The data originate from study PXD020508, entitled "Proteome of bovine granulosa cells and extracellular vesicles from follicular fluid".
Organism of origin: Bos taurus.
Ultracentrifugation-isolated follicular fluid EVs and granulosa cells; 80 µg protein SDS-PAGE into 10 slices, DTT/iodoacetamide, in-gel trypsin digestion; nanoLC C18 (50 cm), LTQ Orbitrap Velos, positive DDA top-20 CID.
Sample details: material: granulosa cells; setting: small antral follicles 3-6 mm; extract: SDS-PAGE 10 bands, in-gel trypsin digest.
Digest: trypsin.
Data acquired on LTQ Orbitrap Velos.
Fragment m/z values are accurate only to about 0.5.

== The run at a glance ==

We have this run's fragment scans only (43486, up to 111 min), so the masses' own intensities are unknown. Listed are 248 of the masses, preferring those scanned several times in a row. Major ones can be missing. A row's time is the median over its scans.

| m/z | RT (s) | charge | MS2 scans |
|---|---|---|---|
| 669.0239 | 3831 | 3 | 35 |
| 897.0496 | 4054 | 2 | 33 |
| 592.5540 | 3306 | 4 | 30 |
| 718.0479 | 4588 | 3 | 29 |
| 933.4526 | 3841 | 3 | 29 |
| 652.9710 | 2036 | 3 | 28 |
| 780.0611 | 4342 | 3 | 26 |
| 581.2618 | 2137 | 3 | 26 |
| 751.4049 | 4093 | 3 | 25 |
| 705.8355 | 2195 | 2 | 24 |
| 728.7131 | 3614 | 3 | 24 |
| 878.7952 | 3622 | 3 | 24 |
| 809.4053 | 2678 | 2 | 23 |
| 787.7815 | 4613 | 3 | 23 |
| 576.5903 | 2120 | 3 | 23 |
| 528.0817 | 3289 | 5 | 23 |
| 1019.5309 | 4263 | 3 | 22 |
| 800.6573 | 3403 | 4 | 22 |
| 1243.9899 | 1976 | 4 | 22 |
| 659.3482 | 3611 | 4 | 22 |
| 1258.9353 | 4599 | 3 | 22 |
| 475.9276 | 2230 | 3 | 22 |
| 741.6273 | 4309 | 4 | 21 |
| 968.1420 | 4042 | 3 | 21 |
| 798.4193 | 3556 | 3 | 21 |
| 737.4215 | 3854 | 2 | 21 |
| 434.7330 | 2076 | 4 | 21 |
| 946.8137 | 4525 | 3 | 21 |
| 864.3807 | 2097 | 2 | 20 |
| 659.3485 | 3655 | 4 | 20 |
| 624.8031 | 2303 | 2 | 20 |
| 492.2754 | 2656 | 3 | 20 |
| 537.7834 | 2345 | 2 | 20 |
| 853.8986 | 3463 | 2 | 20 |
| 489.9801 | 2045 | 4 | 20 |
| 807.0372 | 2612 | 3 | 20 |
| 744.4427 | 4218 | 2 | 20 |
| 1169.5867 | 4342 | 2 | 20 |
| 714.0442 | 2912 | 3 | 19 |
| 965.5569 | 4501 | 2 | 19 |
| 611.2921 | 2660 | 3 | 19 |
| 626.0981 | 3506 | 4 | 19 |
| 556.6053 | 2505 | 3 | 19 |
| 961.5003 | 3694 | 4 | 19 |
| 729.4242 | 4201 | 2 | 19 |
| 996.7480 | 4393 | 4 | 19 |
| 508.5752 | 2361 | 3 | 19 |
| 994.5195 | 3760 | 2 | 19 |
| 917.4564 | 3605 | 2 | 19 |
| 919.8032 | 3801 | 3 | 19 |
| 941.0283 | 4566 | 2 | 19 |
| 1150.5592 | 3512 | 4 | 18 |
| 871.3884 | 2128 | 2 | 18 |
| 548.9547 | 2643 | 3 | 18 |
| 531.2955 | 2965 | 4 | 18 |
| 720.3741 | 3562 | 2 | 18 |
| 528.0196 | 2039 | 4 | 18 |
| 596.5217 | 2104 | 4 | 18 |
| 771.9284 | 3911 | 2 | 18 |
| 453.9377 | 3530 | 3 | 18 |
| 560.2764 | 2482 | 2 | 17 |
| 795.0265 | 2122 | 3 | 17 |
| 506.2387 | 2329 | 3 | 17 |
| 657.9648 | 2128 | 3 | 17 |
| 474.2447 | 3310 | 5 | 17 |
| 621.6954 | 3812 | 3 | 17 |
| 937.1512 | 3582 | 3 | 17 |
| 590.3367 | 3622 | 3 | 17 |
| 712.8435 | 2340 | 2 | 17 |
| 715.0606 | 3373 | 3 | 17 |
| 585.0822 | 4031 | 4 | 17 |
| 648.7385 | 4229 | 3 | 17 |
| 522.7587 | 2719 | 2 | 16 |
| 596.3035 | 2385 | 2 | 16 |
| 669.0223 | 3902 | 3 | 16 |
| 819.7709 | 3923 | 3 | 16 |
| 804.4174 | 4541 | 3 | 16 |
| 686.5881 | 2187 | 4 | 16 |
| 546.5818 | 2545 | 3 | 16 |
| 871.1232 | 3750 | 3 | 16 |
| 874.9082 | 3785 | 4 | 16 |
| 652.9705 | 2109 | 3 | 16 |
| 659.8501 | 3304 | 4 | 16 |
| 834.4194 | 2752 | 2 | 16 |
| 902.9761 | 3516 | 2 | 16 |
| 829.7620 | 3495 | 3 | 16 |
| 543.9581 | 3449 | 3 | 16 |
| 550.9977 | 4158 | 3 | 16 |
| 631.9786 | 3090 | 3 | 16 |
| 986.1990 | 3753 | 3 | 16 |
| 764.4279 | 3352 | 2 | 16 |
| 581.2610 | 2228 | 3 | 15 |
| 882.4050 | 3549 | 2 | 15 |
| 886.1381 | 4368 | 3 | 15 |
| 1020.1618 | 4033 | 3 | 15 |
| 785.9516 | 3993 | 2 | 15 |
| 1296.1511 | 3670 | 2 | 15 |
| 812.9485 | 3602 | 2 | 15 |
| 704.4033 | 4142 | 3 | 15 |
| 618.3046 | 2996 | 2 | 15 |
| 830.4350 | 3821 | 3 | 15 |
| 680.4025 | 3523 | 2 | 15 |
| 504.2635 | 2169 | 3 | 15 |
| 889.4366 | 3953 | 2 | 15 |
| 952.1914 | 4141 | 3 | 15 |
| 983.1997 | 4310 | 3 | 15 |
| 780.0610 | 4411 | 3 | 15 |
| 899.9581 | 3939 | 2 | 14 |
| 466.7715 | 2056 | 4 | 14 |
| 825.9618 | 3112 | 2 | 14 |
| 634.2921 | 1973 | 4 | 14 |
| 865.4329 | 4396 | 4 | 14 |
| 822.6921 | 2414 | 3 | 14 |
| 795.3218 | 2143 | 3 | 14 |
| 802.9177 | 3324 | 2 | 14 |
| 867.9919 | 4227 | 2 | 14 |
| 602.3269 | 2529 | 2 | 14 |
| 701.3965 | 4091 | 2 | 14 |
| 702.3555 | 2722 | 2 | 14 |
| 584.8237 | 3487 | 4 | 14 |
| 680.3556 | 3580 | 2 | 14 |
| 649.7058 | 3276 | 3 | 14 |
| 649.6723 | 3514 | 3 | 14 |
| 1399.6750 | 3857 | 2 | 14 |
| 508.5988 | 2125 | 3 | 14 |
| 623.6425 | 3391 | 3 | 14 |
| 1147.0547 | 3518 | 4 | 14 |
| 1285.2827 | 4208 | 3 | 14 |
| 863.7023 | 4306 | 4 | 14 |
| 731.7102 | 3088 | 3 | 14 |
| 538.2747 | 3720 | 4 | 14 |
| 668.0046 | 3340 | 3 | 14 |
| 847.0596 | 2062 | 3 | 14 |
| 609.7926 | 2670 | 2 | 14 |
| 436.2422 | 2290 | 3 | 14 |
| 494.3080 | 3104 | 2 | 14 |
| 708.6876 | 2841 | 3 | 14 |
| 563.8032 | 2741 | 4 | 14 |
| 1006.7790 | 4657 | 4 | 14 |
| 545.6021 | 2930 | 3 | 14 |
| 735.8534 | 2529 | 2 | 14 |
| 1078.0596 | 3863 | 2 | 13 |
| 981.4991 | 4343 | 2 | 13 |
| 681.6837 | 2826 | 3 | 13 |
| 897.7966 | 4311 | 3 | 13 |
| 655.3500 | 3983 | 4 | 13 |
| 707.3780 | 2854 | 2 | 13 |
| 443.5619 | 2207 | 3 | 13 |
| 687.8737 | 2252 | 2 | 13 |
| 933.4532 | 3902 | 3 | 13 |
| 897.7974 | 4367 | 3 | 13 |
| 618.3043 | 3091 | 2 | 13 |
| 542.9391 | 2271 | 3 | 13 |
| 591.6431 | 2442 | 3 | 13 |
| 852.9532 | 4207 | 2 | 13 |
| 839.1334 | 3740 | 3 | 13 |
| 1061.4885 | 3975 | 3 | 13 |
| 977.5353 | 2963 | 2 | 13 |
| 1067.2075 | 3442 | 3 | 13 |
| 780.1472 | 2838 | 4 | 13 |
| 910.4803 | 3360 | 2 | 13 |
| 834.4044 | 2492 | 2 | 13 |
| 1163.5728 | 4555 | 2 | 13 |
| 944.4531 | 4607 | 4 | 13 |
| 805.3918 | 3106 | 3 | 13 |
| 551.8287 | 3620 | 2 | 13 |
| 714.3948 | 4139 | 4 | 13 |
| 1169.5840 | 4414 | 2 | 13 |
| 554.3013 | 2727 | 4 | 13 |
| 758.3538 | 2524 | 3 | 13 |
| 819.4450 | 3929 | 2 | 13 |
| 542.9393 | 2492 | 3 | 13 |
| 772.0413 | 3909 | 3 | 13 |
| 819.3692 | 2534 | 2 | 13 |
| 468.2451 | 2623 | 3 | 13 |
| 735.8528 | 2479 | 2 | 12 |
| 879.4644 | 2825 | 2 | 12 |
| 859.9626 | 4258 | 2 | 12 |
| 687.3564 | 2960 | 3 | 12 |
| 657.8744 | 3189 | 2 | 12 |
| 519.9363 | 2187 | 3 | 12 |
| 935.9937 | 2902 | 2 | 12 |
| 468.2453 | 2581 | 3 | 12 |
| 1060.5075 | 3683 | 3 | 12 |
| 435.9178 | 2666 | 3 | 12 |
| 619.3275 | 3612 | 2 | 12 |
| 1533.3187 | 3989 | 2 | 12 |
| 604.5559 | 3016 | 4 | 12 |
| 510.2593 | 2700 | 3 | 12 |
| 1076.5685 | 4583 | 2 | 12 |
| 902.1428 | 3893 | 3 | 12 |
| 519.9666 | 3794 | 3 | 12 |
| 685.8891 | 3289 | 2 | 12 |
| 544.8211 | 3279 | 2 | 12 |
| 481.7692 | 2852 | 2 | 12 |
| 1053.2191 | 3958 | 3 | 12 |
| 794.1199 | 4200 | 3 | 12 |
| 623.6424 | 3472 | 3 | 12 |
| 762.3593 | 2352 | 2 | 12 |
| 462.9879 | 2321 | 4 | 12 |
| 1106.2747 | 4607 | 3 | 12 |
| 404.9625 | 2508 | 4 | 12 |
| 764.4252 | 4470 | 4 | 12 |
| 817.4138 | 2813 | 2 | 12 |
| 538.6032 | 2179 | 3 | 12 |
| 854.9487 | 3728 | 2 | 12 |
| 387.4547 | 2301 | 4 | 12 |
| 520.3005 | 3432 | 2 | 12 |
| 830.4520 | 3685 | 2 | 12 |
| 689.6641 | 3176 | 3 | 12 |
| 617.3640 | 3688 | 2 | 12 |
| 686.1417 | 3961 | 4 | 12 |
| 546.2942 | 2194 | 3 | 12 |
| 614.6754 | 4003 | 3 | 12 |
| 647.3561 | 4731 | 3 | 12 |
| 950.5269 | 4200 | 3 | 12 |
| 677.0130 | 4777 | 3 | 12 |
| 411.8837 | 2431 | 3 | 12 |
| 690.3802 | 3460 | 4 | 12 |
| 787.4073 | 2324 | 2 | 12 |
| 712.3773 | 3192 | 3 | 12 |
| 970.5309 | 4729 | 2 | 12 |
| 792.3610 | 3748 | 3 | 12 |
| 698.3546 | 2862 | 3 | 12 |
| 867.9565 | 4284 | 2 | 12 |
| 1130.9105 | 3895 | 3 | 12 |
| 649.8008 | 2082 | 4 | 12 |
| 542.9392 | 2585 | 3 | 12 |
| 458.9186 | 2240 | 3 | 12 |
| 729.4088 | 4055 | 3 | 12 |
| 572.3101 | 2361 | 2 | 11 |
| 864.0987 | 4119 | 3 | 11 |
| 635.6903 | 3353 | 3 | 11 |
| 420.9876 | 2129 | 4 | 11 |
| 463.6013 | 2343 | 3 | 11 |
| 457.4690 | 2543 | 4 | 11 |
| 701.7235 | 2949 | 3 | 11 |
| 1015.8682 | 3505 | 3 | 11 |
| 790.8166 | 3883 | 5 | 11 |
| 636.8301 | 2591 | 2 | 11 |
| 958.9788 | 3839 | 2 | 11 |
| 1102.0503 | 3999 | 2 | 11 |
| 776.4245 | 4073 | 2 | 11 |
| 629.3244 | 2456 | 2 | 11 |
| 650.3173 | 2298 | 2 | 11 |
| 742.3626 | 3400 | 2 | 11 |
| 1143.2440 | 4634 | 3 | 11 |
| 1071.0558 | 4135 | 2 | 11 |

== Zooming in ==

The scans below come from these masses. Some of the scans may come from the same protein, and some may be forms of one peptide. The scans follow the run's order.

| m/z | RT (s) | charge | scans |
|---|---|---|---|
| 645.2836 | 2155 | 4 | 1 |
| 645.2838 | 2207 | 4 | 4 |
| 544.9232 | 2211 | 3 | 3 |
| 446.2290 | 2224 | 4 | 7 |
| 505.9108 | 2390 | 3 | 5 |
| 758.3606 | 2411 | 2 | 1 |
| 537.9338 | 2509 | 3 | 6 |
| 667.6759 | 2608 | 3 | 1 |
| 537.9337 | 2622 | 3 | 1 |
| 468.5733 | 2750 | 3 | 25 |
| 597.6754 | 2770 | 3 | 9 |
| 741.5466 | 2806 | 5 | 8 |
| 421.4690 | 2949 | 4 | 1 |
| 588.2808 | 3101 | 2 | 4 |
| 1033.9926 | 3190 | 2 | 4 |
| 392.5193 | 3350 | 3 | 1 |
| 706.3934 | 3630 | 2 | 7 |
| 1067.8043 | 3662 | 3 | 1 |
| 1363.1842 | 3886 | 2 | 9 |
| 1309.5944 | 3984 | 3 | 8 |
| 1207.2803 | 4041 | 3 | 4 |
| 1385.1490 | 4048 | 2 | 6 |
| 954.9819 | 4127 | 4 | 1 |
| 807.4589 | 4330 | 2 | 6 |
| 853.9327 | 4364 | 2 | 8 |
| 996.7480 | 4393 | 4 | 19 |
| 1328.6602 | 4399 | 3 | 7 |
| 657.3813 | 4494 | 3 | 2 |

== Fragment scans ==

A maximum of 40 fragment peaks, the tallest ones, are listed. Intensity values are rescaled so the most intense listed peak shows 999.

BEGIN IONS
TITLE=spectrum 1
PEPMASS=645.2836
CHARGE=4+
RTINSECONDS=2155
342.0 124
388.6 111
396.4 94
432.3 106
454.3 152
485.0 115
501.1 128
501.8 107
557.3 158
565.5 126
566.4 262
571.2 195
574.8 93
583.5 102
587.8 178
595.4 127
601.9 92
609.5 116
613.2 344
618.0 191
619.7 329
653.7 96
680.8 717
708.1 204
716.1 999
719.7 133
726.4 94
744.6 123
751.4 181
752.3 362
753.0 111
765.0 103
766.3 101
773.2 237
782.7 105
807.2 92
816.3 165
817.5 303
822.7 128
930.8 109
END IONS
Sequence: EDKEESDDEAAVEEEEDEKKPK - highly likely, 90%
Protein: Endoplasmin (HSP90B1, Q95M18)
Ion assignments: b10++ 574.8, b5-H2O+ 613.2, y11++ 680.8, y12++ 716.1, y6-H2O+ 726.4, y6+ 744.6, y13++ 751.4, b7-NH3+ or y14++ 816.3, y21+++ 817.5, y16++ 930.8

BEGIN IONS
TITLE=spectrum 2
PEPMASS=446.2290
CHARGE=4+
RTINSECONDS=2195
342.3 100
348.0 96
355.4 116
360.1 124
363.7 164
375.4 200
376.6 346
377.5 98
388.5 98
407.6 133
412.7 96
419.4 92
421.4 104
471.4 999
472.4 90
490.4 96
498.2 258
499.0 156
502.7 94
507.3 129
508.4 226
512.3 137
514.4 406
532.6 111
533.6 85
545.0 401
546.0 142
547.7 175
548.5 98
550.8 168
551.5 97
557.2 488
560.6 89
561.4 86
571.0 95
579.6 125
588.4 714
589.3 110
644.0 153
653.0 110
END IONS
Sequence: LKHVESFGDQEHVTR - almost certain, 99%
Protein: LDL receptor related protein associated protein 1 (LRPAP1, A0A3Q1MD85)
Ion assignments: b7++ 421.4, y8++ 471.4, b9++ 507.3, y4+ 512.3, y13+++ 514.4, y9++ 545.0, y14+++ 557.2, y10++ 588.4, y11++ 653.0

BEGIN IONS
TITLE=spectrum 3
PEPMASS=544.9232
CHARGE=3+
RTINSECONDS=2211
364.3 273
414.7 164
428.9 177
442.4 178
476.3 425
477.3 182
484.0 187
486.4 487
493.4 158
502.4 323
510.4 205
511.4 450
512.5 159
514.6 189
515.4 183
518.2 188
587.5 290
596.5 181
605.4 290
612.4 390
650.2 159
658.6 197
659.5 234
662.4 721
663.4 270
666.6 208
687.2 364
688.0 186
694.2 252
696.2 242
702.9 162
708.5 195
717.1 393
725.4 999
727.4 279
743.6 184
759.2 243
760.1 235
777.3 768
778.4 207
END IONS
Sequence: LKAEGLDEDGEEEAK - almost certain, 99%
Protein: LDL receptor related protein associated protein 1 (LRPAP1, A0A3Q1MD85)
Ion assignments: b7++ 364.3, b8++ 428.9, b4+ 442.4, y4+ 476.3, y4+ M+1 477.3, b9++ 486.4, y9++ 511.4, y11++ 596.5, y5+ 605.4, b6+ 612.4, y6+ 662.4, y6+ M+1 663.4, b13++ 708.5, b7+ 727.4, y7+ 777.3, y7+ M+1 778.4

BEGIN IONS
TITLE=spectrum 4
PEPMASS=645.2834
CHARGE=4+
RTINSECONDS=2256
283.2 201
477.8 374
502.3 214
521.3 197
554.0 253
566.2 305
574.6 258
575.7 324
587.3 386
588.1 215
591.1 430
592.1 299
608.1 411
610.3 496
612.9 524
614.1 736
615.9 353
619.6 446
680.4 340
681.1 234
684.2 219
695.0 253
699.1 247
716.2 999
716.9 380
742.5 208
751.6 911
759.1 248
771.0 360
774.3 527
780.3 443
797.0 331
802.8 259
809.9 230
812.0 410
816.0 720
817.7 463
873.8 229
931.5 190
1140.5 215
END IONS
The same precursor as scan 1, but 2 min later. Recurring here: scan 1's b10++, y11++, y12++ and y13++.
Sequence: EDKEESDDEAAVEEEEDEKKPK - highly likely, 90%
Protein: Endoplasmin (HSP90B1, Q95M18)
Ion assignments: y12+++ 477.8, b4+ 502.3, b10++ 574.6, b11++ 610.3, y11++ 680.4, y12++ 716.2, y13-H2O++ 742.5, y13++ 751.6, y14++ 816.0, y15++ or y7+ 873.8

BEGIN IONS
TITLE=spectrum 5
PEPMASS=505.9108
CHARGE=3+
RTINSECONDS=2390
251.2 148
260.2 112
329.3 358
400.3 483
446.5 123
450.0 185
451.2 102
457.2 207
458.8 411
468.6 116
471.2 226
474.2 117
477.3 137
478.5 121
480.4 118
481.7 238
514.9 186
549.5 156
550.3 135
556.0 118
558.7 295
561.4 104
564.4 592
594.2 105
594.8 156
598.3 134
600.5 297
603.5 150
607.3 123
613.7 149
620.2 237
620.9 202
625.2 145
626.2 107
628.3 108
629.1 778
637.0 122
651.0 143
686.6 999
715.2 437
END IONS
Sequence: SGDEVHYQVTAGPR - almost certain, 99%
Protein: Chondroitin sulfate proteoglycan 4 (CSPG4, F1MY84)
Ion assignments: b3+ 260.2, y3+ 329.3, y4+ 400.3, y8++ 446.5, b8++ 458.8, y9++ 514.9, y10++ 564.4, y6+ 600.5, b6-H2O+ 607.3, b6+ 625.2, y11++ 629.1, y12++ 686.6, y13++ 715.2

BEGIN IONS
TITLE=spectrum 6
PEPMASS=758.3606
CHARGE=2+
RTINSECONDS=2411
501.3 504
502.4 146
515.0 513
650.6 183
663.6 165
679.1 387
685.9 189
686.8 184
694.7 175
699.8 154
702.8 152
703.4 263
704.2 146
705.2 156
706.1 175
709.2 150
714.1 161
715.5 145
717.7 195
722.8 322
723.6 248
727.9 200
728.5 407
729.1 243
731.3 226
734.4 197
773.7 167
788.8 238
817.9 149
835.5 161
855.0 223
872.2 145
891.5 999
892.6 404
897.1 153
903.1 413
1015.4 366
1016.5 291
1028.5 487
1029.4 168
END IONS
Sequence: SGDEVHYQVTAGPR - highly likely, 90%
Protein: Chondroitin sulfate proteoglycan 4 (CSPG4, F1MY84)
Ion assignments: y5+ 501.3, y5+ M+1 502.4, y9++ 515.0, y7+ 728.5, y8+ 891.5, y8+ M+1 892.6, b9+ 1015.4, b9+ M+1 1016.5, y9+ 1028.5, y9+ M+1 1029.4

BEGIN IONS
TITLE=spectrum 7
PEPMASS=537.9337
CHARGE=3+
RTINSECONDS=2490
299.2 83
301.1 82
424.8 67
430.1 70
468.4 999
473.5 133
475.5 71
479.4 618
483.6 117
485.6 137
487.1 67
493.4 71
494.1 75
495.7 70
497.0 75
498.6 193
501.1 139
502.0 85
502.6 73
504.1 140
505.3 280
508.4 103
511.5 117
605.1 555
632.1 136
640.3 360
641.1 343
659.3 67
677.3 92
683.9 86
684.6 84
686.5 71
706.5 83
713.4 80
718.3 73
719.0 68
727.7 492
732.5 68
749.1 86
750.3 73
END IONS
Sequence: ASSSAGTDPHHLLYR - highly likely, 90%
Protein: Chondroitin sulfate proteoglycan 4 (CSPG4, F1MY84)
Ion assignments: y7++ 468.4, y13+++ 485.6, y10++ 605.1, y11++ 640.3, b8-H2O+ 659.3, b8+ 677.3, y12++ 683.9, y13++ 727.7

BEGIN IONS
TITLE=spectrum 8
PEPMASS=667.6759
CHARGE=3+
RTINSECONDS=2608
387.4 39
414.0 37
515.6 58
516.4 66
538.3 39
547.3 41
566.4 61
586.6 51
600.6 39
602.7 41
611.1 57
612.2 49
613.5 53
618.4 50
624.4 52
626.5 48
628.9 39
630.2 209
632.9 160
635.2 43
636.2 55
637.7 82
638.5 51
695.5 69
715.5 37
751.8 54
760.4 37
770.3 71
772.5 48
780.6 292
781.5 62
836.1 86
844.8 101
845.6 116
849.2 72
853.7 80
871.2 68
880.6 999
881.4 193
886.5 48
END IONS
Sequence: LKAEGLDEDGEEEAKLVR - almost certain, 99%
Protein: LDL receptor related protein associated protein 1 (LRPAP1, A0A3Q1MD85)
Ion assignments: y3+ 387.4, y4+ 515.6, y5+ 586.6, y17+++ 630.2, y6+ 715.5, y14++ 780.6, y15-H2O++ 836.1, y7+ 844.8, y16++ 880.6

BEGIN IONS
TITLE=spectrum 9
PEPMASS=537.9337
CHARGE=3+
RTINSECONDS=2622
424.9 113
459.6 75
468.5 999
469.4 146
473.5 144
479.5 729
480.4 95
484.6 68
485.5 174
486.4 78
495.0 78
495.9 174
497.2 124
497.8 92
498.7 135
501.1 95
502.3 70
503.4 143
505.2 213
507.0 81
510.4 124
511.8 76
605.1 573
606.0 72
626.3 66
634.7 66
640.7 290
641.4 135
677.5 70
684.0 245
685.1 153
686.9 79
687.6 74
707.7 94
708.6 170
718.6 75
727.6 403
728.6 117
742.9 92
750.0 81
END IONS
Same precursor as scan 7, but 2 min later. Recurring here: scan 7's b8+, y7++, y10++, y11++, y12++ and y13++.
Sequence: ASSSAGTDPHHLLYR - highly likely, 90%
Protein: Chondroitin sulfate proteoglycan 4 (CSPG4, F1MY84)
Ion assignments: y7++ 468.5, y10++ 605.1, y11++ 640.7, b8+ 677.5, y12++ 684.0, y13++ 727.6

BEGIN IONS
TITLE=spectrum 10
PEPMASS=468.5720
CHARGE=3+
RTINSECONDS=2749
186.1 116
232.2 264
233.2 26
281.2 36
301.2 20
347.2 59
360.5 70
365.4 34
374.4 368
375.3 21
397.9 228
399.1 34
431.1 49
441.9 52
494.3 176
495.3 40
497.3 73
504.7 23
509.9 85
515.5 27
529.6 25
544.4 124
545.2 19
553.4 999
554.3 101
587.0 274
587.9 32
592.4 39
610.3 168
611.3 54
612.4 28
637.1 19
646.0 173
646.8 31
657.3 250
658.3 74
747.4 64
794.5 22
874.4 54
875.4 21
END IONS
Sequence: MDYTVHGILQAR - highly likely, 85% or anything else - less likely, 15%
Protein: Succinate--CoA ligase [ADP/GDP-forming] subunit alpha, mitochondrial (SUCLG1, A0A3Q1N238)
Ion assignments: y3+ or b6++ 374.4, y7++ 397.9, b5-H2O+ 592.4, b5+ 610.3, b5+ M+1 611.3, y6+ 657.3, y6+ M+1 658.3, b6+ 747.4, y7+ 794.5

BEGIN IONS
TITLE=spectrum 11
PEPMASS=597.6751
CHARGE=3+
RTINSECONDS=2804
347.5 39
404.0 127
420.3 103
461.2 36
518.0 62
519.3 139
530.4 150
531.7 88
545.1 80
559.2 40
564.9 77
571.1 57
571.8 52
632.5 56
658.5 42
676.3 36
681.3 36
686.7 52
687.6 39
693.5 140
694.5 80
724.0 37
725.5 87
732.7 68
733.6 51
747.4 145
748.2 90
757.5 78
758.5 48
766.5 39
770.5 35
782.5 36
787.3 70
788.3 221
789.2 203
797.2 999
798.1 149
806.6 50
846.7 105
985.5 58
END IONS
Sequence: VVVSRSEIDLYNIRK - almost certain, 99%
Protein: Annexin A5 (ANXA5, P81287)
Ion assignments: y6++ 404.0, y8++ 518.0, y4+ 530.4, y13+++ 531.7, y5+ 693.5, y5+ M+1 694.5, y12++ 747.4, b7+ 757.5, b7+ M+1 758.5, y13++ 797.2, y6+ 806.6, y14++ 846.7, b9+ 985.5

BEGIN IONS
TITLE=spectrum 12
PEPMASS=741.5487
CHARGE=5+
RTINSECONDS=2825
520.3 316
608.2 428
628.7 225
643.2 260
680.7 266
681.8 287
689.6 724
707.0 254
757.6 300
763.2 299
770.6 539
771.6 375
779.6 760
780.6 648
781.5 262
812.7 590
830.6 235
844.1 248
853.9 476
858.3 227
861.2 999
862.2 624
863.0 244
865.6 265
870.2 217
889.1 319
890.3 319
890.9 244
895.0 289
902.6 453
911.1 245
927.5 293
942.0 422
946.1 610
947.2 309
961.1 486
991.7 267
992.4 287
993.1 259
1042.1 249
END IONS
Sequence: LRVDRNSWQEGDTYTC(+57.02)VVM(+15.99)HEALHNHYTQK - highly likely, 90%
Protein: Ig-like domain-containing protein (A0A3Q1M3L6)
Ion assignments: b15+++ 608.2, y15+++ 628.7, b10++ 643.2, b13++ 779.6, b14++ 861.2, y7+ 927.5, y15++ 942.0, b16++ 991.7, y16++ 992.4

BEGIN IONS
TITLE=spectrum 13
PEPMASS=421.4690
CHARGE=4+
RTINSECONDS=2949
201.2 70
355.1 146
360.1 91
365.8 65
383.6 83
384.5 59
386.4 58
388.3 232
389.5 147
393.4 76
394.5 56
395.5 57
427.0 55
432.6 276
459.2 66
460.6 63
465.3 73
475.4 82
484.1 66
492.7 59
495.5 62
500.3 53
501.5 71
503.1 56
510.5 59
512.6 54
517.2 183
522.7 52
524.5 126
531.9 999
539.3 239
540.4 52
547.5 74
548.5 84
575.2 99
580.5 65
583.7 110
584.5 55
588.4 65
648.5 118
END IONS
Sequence: EKSEKFAFQAEVNR - almost certain, 99%
Protein: Endoplasmin (HSP90B1, Q95M18)
Ion assignments: y3+ 388.3, y7++ or b11+++ 432.6, b8-H2O++ 475.4, y4+ 517.2, b9-H2O++ 539.3, b9++ 548.5, b10++ 583.7, y5+ 588.4, b11++ 648.5

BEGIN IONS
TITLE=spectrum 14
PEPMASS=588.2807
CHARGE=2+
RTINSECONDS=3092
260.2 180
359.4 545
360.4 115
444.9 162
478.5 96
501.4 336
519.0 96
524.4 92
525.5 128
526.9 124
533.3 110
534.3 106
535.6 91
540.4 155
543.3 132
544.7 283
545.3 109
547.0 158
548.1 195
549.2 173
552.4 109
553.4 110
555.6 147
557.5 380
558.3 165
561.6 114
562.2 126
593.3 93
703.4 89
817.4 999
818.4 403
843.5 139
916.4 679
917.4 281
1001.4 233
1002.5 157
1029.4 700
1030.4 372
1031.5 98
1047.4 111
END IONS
Sequence: ENDQIGC(+57.02)ALR - about even, 40% or anything else - about even, 60%
Protein: NFX1-type zinc finger-containing protein 1 (ZNFX1, E1BN24), if the peptide is right
Ion assignments: y3+ 359.4, y3+ M+1 360.4, y4-H2O+ 501.4, y7+ or b7+ 817.4, b9+ 1001.4, b9+ M+1 1002.5

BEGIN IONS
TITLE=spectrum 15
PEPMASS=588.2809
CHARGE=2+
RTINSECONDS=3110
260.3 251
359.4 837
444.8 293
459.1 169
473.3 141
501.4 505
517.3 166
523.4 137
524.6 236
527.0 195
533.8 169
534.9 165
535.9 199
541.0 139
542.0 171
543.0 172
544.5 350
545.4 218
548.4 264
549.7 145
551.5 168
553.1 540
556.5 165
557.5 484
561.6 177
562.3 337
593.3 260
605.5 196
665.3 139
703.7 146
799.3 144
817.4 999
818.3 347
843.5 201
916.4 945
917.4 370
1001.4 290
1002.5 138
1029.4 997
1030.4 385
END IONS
Sequence: ENDQIGC(+57.02)ALR - less likely, 35% or anything else - more likely than not, 65%
Protein: NFX1-type zinc finger-containing protein 1 (ZNFX1, E1BN24), if the peptide is right
Ion assignments: y3+ 359.4, a4+ 459.1, y4-H2O+ 501.4, b7-H2O+ 799.3, y7+ or b7+ 817.4, b9+ 1001.4, b9+ M+1 1002.5

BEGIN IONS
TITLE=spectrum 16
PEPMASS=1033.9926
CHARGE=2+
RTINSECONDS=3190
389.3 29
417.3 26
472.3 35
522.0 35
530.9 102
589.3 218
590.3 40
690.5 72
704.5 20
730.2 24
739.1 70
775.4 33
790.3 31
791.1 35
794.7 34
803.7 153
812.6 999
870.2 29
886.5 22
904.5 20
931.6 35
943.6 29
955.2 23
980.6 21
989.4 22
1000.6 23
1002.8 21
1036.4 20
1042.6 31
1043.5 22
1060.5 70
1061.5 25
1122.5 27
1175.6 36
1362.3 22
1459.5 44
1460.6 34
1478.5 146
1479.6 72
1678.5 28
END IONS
Sequence: GTVADFPGFDERADAETLR - almost certain, 99%
Protein: Annexin A5 (ANXA5, P81287)
Ion assignments: y3+ 389.3, y9++ 530.9, y5+ 589.3, y5+ M+1 590.3, y12++ 690.5, y6+ 704.5, y13++ 739.1, y7+ 775.4, y14-H2O++ 803.7, y14++ 812.6, y15++ 870.2, y8+ 931.6, y17++ 955.2, b10-H2O+ 989.4, y9-H2O+ 1042.6, y9+ 1060.5, y9+ M+1 1061.5, y10+ 1175.6, b14+ 1478.5, b14+ M+1 1479.6

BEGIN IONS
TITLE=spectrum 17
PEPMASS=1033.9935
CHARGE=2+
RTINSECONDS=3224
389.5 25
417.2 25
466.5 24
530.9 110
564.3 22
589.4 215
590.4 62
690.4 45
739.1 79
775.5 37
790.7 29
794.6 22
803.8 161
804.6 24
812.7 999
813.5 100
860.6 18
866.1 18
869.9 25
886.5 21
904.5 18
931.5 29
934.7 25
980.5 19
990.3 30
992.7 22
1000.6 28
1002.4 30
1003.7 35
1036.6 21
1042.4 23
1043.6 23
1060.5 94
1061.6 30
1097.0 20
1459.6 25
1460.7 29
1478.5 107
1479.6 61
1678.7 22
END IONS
Same precursor as scan 16. The peaks in common include scan 16's y7+, y8+, y9+, y9++, y12++, y13++, y14++ and y15++.
Sequence: GTVADFPGFDERADAETLR - almost certain, 99%
Protein: Annexin A5 (ANXA5, P81287)
Ion assignments: y3+ 389.5, y9++ 530.9, y5+ 589.4, y5+ M+1 590.4, y12++ 690.4, y13++ 739.1, y7+ 775.5, y14-H2O++ or y14-NH3++ 803.8, y14++ 812.7, y15++ 869.9, y8+ 931.5, y9-H2O+ 1042.4, y9-NH3+ 1043.6, y9+ 1060.5, y9+ M+1 1061.6, y13-NH3+ 1459.6, b14-H2O+ 1460.7, b14+ 1478.5, b14+ M+1 1479.6, b16+ 1678.7

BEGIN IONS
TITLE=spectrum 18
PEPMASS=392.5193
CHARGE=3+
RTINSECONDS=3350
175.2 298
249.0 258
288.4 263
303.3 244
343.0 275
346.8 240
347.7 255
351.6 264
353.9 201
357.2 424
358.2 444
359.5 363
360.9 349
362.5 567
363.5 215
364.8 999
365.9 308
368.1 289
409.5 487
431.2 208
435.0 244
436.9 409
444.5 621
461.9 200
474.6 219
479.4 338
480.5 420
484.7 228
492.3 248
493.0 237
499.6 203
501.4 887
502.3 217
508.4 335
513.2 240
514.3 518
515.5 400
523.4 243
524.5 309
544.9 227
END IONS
Sequence: ENDQIGC(+57.02)ALR - about even, 45% or anything else - about even, 55%
Protein: NFX1-type zinc finger-containing protein 1 (ZNFX1, E1BN24), if the peptide is right
Ion assignments: y1+ 175.2, y2+ 288.4, y3+ 359.5, y7++ or b7++ 409.5, b9++ or y4-H2O+ 501.4

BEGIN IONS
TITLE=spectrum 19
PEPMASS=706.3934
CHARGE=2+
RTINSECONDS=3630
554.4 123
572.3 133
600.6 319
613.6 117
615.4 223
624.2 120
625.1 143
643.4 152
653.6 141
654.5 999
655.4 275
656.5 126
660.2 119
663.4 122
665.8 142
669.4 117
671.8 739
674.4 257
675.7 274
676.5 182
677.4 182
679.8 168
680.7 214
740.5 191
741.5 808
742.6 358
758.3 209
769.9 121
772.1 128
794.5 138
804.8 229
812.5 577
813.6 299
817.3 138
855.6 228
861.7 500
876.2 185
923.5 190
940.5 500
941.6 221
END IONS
Sequence: VSDGLQASPPVTLK - almost certain, 99%
Protein: Chondroitin sulfate proteoglycan 4 (CSPG4, F1MY84)
Ion assignments: a6+ 572.3, b6+ 600.6, y12++ 613.6, y6+ 654.5, y6+ M+1 655.4, b8-H2O+ 740.5, y7+ 741.5, y7+ M+1 742.6, b8+ 758.3, y8+ 812.5, y8+ M+1 813.6, y9+ 940.5, y9+ M+1 941.6

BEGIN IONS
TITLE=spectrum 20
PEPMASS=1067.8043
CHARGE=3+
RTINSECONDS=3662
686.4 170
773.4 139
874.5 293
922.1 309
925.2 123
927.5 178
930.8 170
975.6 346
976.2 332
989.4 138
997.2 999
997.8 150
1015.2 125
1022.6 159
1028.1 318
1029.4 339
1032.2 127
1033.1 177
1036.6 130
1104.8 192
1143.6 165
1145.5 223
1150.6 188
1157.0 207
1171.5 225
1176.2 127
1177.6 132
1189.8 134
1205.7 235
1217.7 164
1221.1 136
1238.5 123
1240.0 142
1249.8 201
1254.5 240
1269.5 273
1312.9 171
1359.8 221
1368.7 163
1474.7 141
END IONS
Sequence: AIEQVYEEEYGSSLEDDVVGDTSGYYQR - highly likely, 90%
Protein: Annexin A5 (ANXA5, P81287)
Ion assignments: y5+ 686.4, y6+ 773.4, y7+ 874.5, b16++ 922.1, y8+ 989.4, b18++ 1029.4, y10+ 1145.5, y21-H2O++ 1176.2, y22++ or b23-H2O++ 1249.8, b10+ 1254.5, y12+ or b25-H2O++ 1359.8, b25++ 1368.7, y13+ 1474.7

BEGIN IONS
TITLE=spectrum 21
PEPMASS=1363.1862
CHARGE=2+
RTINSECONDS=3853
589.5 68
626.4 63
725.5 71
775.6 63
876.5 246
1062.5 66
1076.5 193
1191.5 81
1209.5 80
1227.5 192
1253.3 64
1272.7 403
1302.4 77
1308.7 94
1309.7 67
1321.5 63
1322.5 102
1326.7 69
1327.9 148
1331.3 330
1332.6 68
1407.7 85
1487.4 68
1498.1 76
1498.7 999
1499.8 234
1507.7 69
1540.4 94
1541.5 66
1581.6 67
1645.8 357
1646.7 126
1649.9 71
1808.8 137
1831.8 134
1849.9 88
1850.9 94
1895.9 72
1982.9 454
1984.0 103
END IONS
Sequence: VTLGC(+57.02)LVSSYM(+15.99)PEPVTVTWNSGALK - highly likely, 90%
Protein: Ig-like domain-containing protein (A0A3Q1M3L6)
Ion assignments: b6-H2O+ 626.4, y8+ 876.5, b10-H2O+ 1062.5, y10+ 1076.5, b11-H2O+ 1209.5, b11+ 1227.5, y12+ 1272.7, y14+ 1498.7, y14+ M+1 1499.8, y15+ 1645.8, y15+ M+1 1646.7, b15+ 1649.9, y16+ 1808.8, b17-H2O+ 1831.8, b17+ 1849.9, b17+ M+1 1850.9, y17+ 1895.9, y18+ 1982.9, y18+ M+1 1984.0

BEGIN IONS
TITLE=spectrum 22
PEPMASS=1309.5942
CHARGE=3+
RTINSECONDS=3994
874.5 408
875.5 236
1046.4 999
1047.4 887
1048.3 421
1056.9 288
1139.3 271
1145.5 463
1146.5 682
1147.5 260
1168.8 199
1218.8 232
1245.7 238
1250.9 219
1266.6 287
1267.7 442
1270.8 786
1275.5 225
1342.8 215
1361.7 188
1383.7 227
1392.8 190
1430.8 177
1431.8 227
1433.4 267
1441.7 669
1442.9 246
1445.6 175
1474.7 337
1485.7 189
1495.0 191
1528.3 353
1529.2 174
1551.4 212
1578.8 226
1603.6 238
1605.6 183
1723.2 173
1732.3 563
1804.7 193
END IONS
Compared with scan 20, the neutral mass is about 725.37 Da heavier. Recurring here: that scan's y7+, y10+ and y13+.
Sequence: TPEELRAIEQVYEEEYGSSLEDDVVGDTSGYYQR - about even, 60% or anything else - about even, 40%
Protein: Annexin A5 (ANXA5, P81287), if the peptide is right
Ion assignments: y7+ 874.5, y7+ M+1 875.5, y9+ 1046.4, y10+ 1145.5, b11+ 1266.6, b22-H2O++ 1275.5, y13+ 1474.7, y14+ 1603.6

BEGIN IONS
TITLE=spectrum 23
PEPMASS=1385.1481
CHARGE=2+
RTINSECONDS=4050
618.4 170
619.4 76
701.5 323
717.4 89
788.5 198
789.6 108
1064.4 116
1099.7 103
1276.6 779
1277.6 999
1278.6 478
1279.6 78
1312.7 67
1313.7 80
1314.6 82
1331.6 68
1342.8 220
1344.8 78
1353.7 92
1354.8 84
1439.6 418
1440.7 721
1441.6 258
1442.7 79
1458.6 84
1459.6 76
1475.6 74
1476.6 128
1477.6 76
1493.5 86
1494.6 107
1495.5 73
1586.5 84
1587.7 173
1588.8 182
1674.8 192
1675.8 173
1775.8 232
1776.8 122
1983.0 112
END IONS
Sequence: STVSLTC(+57.02)M(+15.99)VTSFYPDYIAVEWQR - highly likely, 90%
Protein: Ig-like domain-containing protein (A0A3Q1M3L6)
Ion assignments: y4+ 618.4, y4+ M+1 619.4, y5+ 717.4, y6+ 788.5, y6+ M+1 789.6, y8+ 1064.4, y10+ 1276.6, b12-H2O+ 1312.7, b12-NH3+ 1313.7, b12-NH3+ M+1 1314.6, y11+ 1439.6, b13-H2O+ 1475.6, b13+ 1493.5, y12+ 1586.5

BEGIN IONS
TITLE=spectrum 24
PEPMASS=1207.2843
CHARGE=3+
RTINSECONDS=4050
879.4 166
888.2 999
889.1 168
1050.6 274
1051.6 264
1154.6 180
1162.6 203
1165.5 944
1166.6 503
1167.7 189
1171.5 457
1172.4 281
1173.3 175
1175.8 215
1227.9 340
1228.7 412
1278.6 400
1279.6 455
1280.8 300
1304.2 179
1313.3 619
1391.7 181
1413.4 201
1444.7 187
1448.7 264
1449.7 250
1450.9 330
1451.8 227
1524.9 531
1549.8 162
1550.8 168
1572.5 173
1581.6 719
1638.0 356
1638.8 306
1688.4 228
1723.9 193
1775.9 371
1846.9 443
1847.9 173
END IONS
Sequence: ISATSIFFESM(+15.99)PYKLNPQTGLIDYDQLALTAR - highly likely, 90%
Protein: Serine hydroxymethyltransferase, mitochondrial (SHMT2, Q3SZ20)
Ion assignments: y16-NH3++ or y16-H2O++ 879.4, y16++ 888.2, y9+ 1050.6, b21-H2O++ 1162.6, y10+ 1165.5, y10+ M+1 1166.6, b21++ 1171.5, b22++ 1227.9, y11+ 1278.6, y12+ 1391.7, y13+ 1448.7, y13+ M+1 1449.7, y25++ 1450.9, y14+ 1549.8, y14+ M+1 1550.8

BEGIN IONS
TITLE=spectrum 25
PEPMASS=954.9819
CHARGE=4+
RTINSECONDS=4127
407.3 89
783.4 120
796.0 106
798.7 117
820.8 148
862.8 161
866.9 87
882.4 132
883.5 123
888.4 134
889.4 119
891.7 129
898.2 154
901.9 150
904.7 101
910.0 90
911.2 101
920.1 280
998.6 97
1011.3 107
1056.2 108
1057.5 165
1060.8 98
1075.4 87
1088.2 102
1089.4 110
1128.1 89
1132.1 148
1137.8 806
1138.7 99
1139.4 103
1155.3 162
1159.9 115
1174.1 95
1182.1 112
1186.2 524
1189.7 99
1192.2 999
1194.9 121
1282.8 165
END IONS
Sequence: SDAEPSVFLFKPSDEQLKTGTVSVVC(+57.02)LVNDFYPK - highly likely, 90%
Protein: IGK protein (IGK, Q05B55)
Ion assignments: y3+ 407.3, y6+ 783.4, y7+ 882.4, b25+++ 888.4, b19++ 1060.8, b20++ 1089.4, b31+++ 1137.8, y9+ 1155.3, y31+++ 1182.1, b32+++ 1192.2

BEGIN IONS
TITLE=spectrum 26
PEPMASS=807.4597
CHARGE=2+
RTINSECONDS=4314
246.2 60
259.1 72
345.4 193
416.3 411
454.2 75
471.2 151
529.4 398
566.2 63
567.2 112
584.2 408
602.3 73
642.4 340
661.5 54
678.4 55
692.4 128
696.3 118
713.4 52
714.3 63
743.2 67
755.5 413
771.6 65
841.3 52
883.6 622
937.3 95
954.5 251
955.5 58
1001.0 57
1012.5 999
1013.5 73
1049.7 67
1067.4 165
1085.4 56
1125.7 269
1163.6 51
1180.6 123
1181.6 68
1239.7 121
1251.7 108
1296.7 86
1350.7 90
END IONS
Sequence: ETSGNLEQLLLAVVK - almost certain, 99%
Protein: Annexin A5 (ANXA5, P81287)
Ion assignments: y2+ 246.2, y3+ 345.4, y4+ 416.3, b5-H2O+ 471.2, y5+ 529.4, b6-H2O+ 584.2, b6+ 602.3, y6+ 642.4, y13++ 692.4, b7-H2O+ 713.4, b7-NH3+ 714.3, y14++ 743.2, y7+ 755.5, b8-H2O+ 841.3, y8+ 883.6, b9-H2O+ 954.5, y9+ 1012.5, y9+ M+1 1013.5, b10-H2O+ 1067.4, b10+ 1085.4, y10+ 1125.7, b11-H2O+ 1180.6, y11+ 1239.7, b12-H2O+ 1251.7, y12+ 1296.7, b13-H2O+ 1350.7

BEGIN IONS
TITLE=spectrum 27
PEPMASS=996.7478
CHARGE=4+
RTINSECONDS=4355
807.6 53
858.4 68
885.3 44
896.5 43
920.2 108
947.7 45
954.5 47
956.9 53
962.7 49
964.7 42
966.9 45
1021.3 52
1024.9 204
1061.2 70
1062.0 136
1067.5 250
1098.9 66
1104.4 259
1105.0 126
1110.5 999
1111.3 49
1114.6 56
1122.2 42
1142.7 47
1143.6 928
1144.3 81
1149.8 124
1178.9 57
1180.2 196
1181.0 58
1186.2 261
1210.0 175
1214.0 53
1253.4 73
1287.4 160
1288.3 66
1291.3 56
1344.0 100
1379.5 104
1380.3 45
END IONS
Sequence: IDEAQVEQDAQALFQAGELKWGTDEEKFITIFGTR - almost certain, 99%
Protein: Annexin A5 (ANXA5, P81287)
Ion assignments: y24+++ 920.2, y8+ 954.5, y17++ 1021.3, y27+++ 1024.9, y28+++ 1067.5, y19-H2O++ 1105.0, y29+++ 1110.5, y30+++ 1143.6, y20++ 1149.8, b21++ or y31+++ 1186.2, y32+++ 1210.0, y22++ 1287.4, y23++ 1344.0, y24++ 1379.5

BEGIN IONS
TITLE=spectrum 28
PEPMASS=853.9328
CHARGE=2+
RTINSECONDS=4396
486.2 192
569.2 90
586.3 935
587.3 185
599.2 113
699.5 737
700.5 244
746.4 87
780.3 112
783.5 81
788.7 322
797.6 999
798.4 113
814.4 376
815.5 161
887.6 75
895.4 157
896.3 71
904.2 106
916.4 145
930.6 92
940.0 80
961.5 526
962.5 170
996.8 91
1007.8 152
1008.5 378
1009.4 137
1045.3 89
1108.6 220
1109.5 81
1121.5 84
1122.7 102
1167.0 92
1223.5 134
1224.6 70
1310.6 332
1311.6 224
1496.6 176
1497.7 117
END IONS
Sequence: IPWSDFFDLPSLNR - almost certain, 99%
Protein: GDP-fucose protein O-fucosyltransferase 2 (POFUT2, A0ABI0P7D0)
Ion assignments: y5-NH3+ 569.2, y5+ 586.3, y5+ M+1 587.3, b5+ 599.2, y6+ 699.5, y6+ M+1 700.5, b6+ 746.4, y13++ 797.6, y7+ 814.4, y7+ M+1 815.5, y8+ 961.5, y8+ M+1 962.5, b8+ 1008.5, b8+ M+1 1009.4, y9+ 1108.6, y9+ M+1 1109.5, b9+ 1121.5, y10+ 1223.5, y10+ M+1 1224.6, y11+ 1310.6, y11+ M+1 1311.6, y12+ 1496.6, y12+ M+1 1497.7

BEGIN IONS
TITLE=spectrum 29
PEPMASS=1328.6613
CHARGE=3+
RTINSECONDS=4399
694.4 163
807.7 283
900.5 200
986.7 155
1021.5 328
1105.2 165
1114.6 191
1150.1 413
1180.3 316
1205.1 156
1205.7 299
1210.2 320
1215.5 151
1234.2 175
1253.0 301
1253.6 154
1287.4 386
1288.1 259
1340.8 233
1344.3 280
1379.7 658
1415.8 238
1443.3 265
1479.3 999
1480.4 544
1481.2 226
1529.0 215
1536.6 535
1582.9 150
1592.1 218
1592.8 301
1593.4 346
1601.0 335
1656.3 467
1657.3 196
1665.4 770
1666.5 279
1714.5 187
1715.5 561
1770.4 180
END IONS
The same neutral mass as scan 27, at another charge. The peaks in common include scan 27's y17++, y20++, y22++ and y24++.
Sequence: IDEAQVEQDAQALFQAGELKWGTDEEKFITIFGTR - highly likely, 90%
Protein: Annexin A5 (ANXA5, P81287)
Ion assignments: y6+ 694.4, y7+ or y14++ 807.7, y15++ 900.5, y17++ 1021.5, y19-H2O++ 1105.2, y20++ 1150.1, b22-H2O++ 1205.7, y33+++ 1253.0, y22++ 1287.4, y11+ 1340.8, y24++ 1379.7, y27++ 1536.6, y30++ 1714.5

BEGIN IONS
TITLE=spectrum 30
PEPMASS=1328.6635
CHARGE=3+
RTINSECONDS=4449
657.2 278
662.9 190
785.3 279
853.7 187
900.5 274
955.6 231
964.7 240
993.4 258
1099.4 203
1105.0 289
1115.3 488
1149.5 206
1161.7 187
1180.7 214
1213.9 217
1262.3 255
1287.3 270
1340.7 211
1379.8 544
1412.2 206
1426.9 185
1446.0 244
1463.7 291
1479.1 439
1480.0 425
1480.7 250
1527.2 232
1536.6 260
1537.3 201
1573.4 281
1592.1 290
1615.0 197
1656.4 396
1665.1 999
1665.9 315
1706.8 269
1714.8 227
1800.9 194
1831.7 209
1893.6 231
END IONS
The same precursor as scan 29. The peaks in common include scan 29's y11+, y15++, y22++, y27++ and y30++.
Sequence: IDEAQVEQDAQALFQAGELKWGTDEEKFITIFGTR - highly likely, 90%
Protein: Annexin A5 (ANXA5, P81287)
Ion assignments: b7+ 785.3, y15++ 900.5, y16++ 964.7, b10+ 1099.4, y20++ 1149.5, y21++ 1213.9, y22++ 1287.3, y11+ 1340.7, y26++ 1479.1, y27-H2O++ 1527.2, y27++ 1536.6, y29++ 1665.1, y30++ 1714.8

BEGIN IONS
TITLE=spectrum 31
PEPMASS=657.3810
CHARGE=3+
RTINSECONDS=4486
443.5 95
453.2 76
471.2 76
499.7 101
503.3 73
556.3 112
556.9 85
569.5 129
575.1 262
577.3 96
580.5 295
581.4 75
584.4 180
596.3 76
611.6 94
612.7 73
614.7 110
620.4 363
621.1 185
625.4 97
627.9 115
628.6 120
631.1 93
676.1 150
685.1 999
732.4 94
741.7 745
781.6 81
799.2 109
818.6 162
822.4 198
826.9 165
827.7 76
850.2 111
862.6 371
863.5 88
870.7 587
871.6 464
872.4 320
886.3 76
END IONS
Sequence: ETSGNLEQLLLAVVKSIR - almost certain, 99%
Protein: Annexin A5 (ANXA5, P81287)
Ion assignments: y8++ 443.5, b5-H2O+ 471.2, y9++ 499.7, y4+ 503.3, y10++ 556.3, y17+++ 614.7, y11++ 620.4, b13-H2O++ or y12-H2O++ 676.1, y12++ or b13++ 685.1, y13++ 741.7, y15++ 826.9, y16++ 870.7

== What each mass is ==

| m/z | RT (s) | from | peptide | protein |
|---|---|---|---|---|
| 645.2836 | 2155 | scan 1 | EDKEESDDEAAVEEEEDEKKPK | HSP90B1 |
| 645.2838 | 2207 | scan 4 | EDKEESDDEAAVEEEEDEKKPK | HSP90B1 |
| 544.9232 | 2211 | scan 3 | LKAEGLDEDGEEEAK | LRPAP1 |
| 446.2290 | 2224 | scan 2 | LKHVESFGDQEHVTR | LRPAP1 |
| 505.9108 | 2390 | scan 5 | SGDEVHYQVTAGPR | CSPG4 |
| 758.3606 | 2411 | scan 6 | SGDEVHYQVTAGPR | CSPG4 |
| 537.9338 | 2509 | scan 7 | ASSSAGTDPHHLLYR | CSPG4 |
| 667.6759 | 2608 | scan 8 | LKAEGLDEDGEEEAKLVR | LRPAP1 |
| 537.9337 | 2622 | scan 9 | ASSSAGTDPHHLLYR | CSPG4 |
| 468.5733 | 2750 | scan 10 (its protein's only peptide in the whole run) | MDYTVHGILQAR | SUCLG1 (rests on one peptide) |
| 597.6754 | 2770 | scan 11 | VVVSRSEIDLYNIRK | ANXA5 |
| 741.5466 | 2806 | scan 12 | LRVDRNSWQEGDTYTC(+57.02)VVM(+15.99)HEALHNHYTQK | Ig-like domain-containing protein (A0A3Q1M3L6) |
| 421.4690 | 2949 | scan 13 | EKSEKFAFQAEVNR | HSP90B1 |
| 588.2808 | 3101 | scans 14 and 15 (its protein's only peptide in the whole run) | ENDQIGC(+57.02)ALR (only a guess) | ZNFX1, if the peptide is right (rests on one peptide) |
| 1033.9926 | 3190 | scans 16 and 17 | GTVADFPGFDERADAETLR | ANXA5 |
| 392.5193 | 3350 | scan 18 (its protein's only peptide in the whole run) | ENDQIGC(+57.02)ALR (only a guess) | ZNFX1, if the peptide is right (rests on one peptide) |
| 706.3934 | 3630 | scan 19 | VSDGLQASPPVTLK | CSPG4 |
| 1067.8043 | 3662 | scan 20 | AIEQVYEEEYGSSLEDDVVGDTSGYYQR | ANXA5 |
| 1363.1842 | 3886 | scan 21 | VTLGC(+57.02)LVSSYM(+15.99)PEPVTVTWNSGALK | Ig-like domain-containing protein (A0A3Q1M3L6) |
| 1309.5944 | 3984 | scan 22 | TPEELRAIEQVYEEEYGSSLEDDVVGDTSGYYQR (uncertain) | ANXA5, if the peptide is right |
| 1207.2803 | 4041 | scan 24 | ISATSIFFESM(+15.99)PYKLNPQTGLIDYDQLALTAR | SHMT2 |
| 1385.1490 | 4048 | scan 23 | STVSLTC(+57.02)M(+15.99)VTSFYPDYIAVEWQR | Ig-like domain-containing protein (A0A3Q1M3L6) |
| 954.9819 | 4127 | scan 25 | SDAEPSVFLFKPSDEQLKTGTVSVVC(+57.02)LVNDFYPK | IGK |
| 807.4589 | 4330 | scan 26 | ETSGNLEQLLLAVVK | ANXA5 |
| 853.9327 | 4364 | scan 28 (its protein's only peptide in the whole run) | IPWSDFFDLPSLNR | POFUT2 (rests on one peptide) |
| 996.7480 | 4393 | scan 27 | IDEAQVEQDAQALFQAGELKWGTDEEKFITIFGTR | ANXA5 |
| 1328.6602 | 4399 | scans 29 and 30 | IDEAQVEQDAQALFQAGELKWGTDEEKFITIFGTR | ANXA5 |
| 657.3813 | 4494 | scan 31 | ETSGNLEQLLLAVVKSIR | ANXA5 |

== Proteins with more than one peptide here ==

- Scans 1, 4 and 13: 2 peptides of Endoplasmin (HSP90B1, Q95M18). These scans cover residues 71-84 and 301-322 of its 804 residues.
- Scans 2, 3 and 8: 3 peptides of LDL receptor related protein associated protein 1 (LRPAP1, A0A3Q1MD85). These scans cover residues 100-117 and 315-329 of its 367 residues.
- Scans 5, 6, 7, 9 and 19: 3 peptides of Chondroitin sulfate proteoglycan 4 (CSPG4, F1MY84). These scans cover residues 639-652, 1157-1170 and 1604-1618 of its 2319 residues.
- Scans 11, 16, 17, 20, 26, 27, 29, 30 and 31: 6 peptides of Annexin A5 (ANXA5, P81287). These scans cover residues 7-25, 124-151, 167-201, 228-245 and 272-286 of its 321 residues. Scan 22 may belong here too.
- Scans 12, 21 and 23: 3 peptides of Ig-like domain-containing protein (A0A3Q1M3L6). These scans cover residues 49-73, 267-289 and 318-347 of its 425 residues.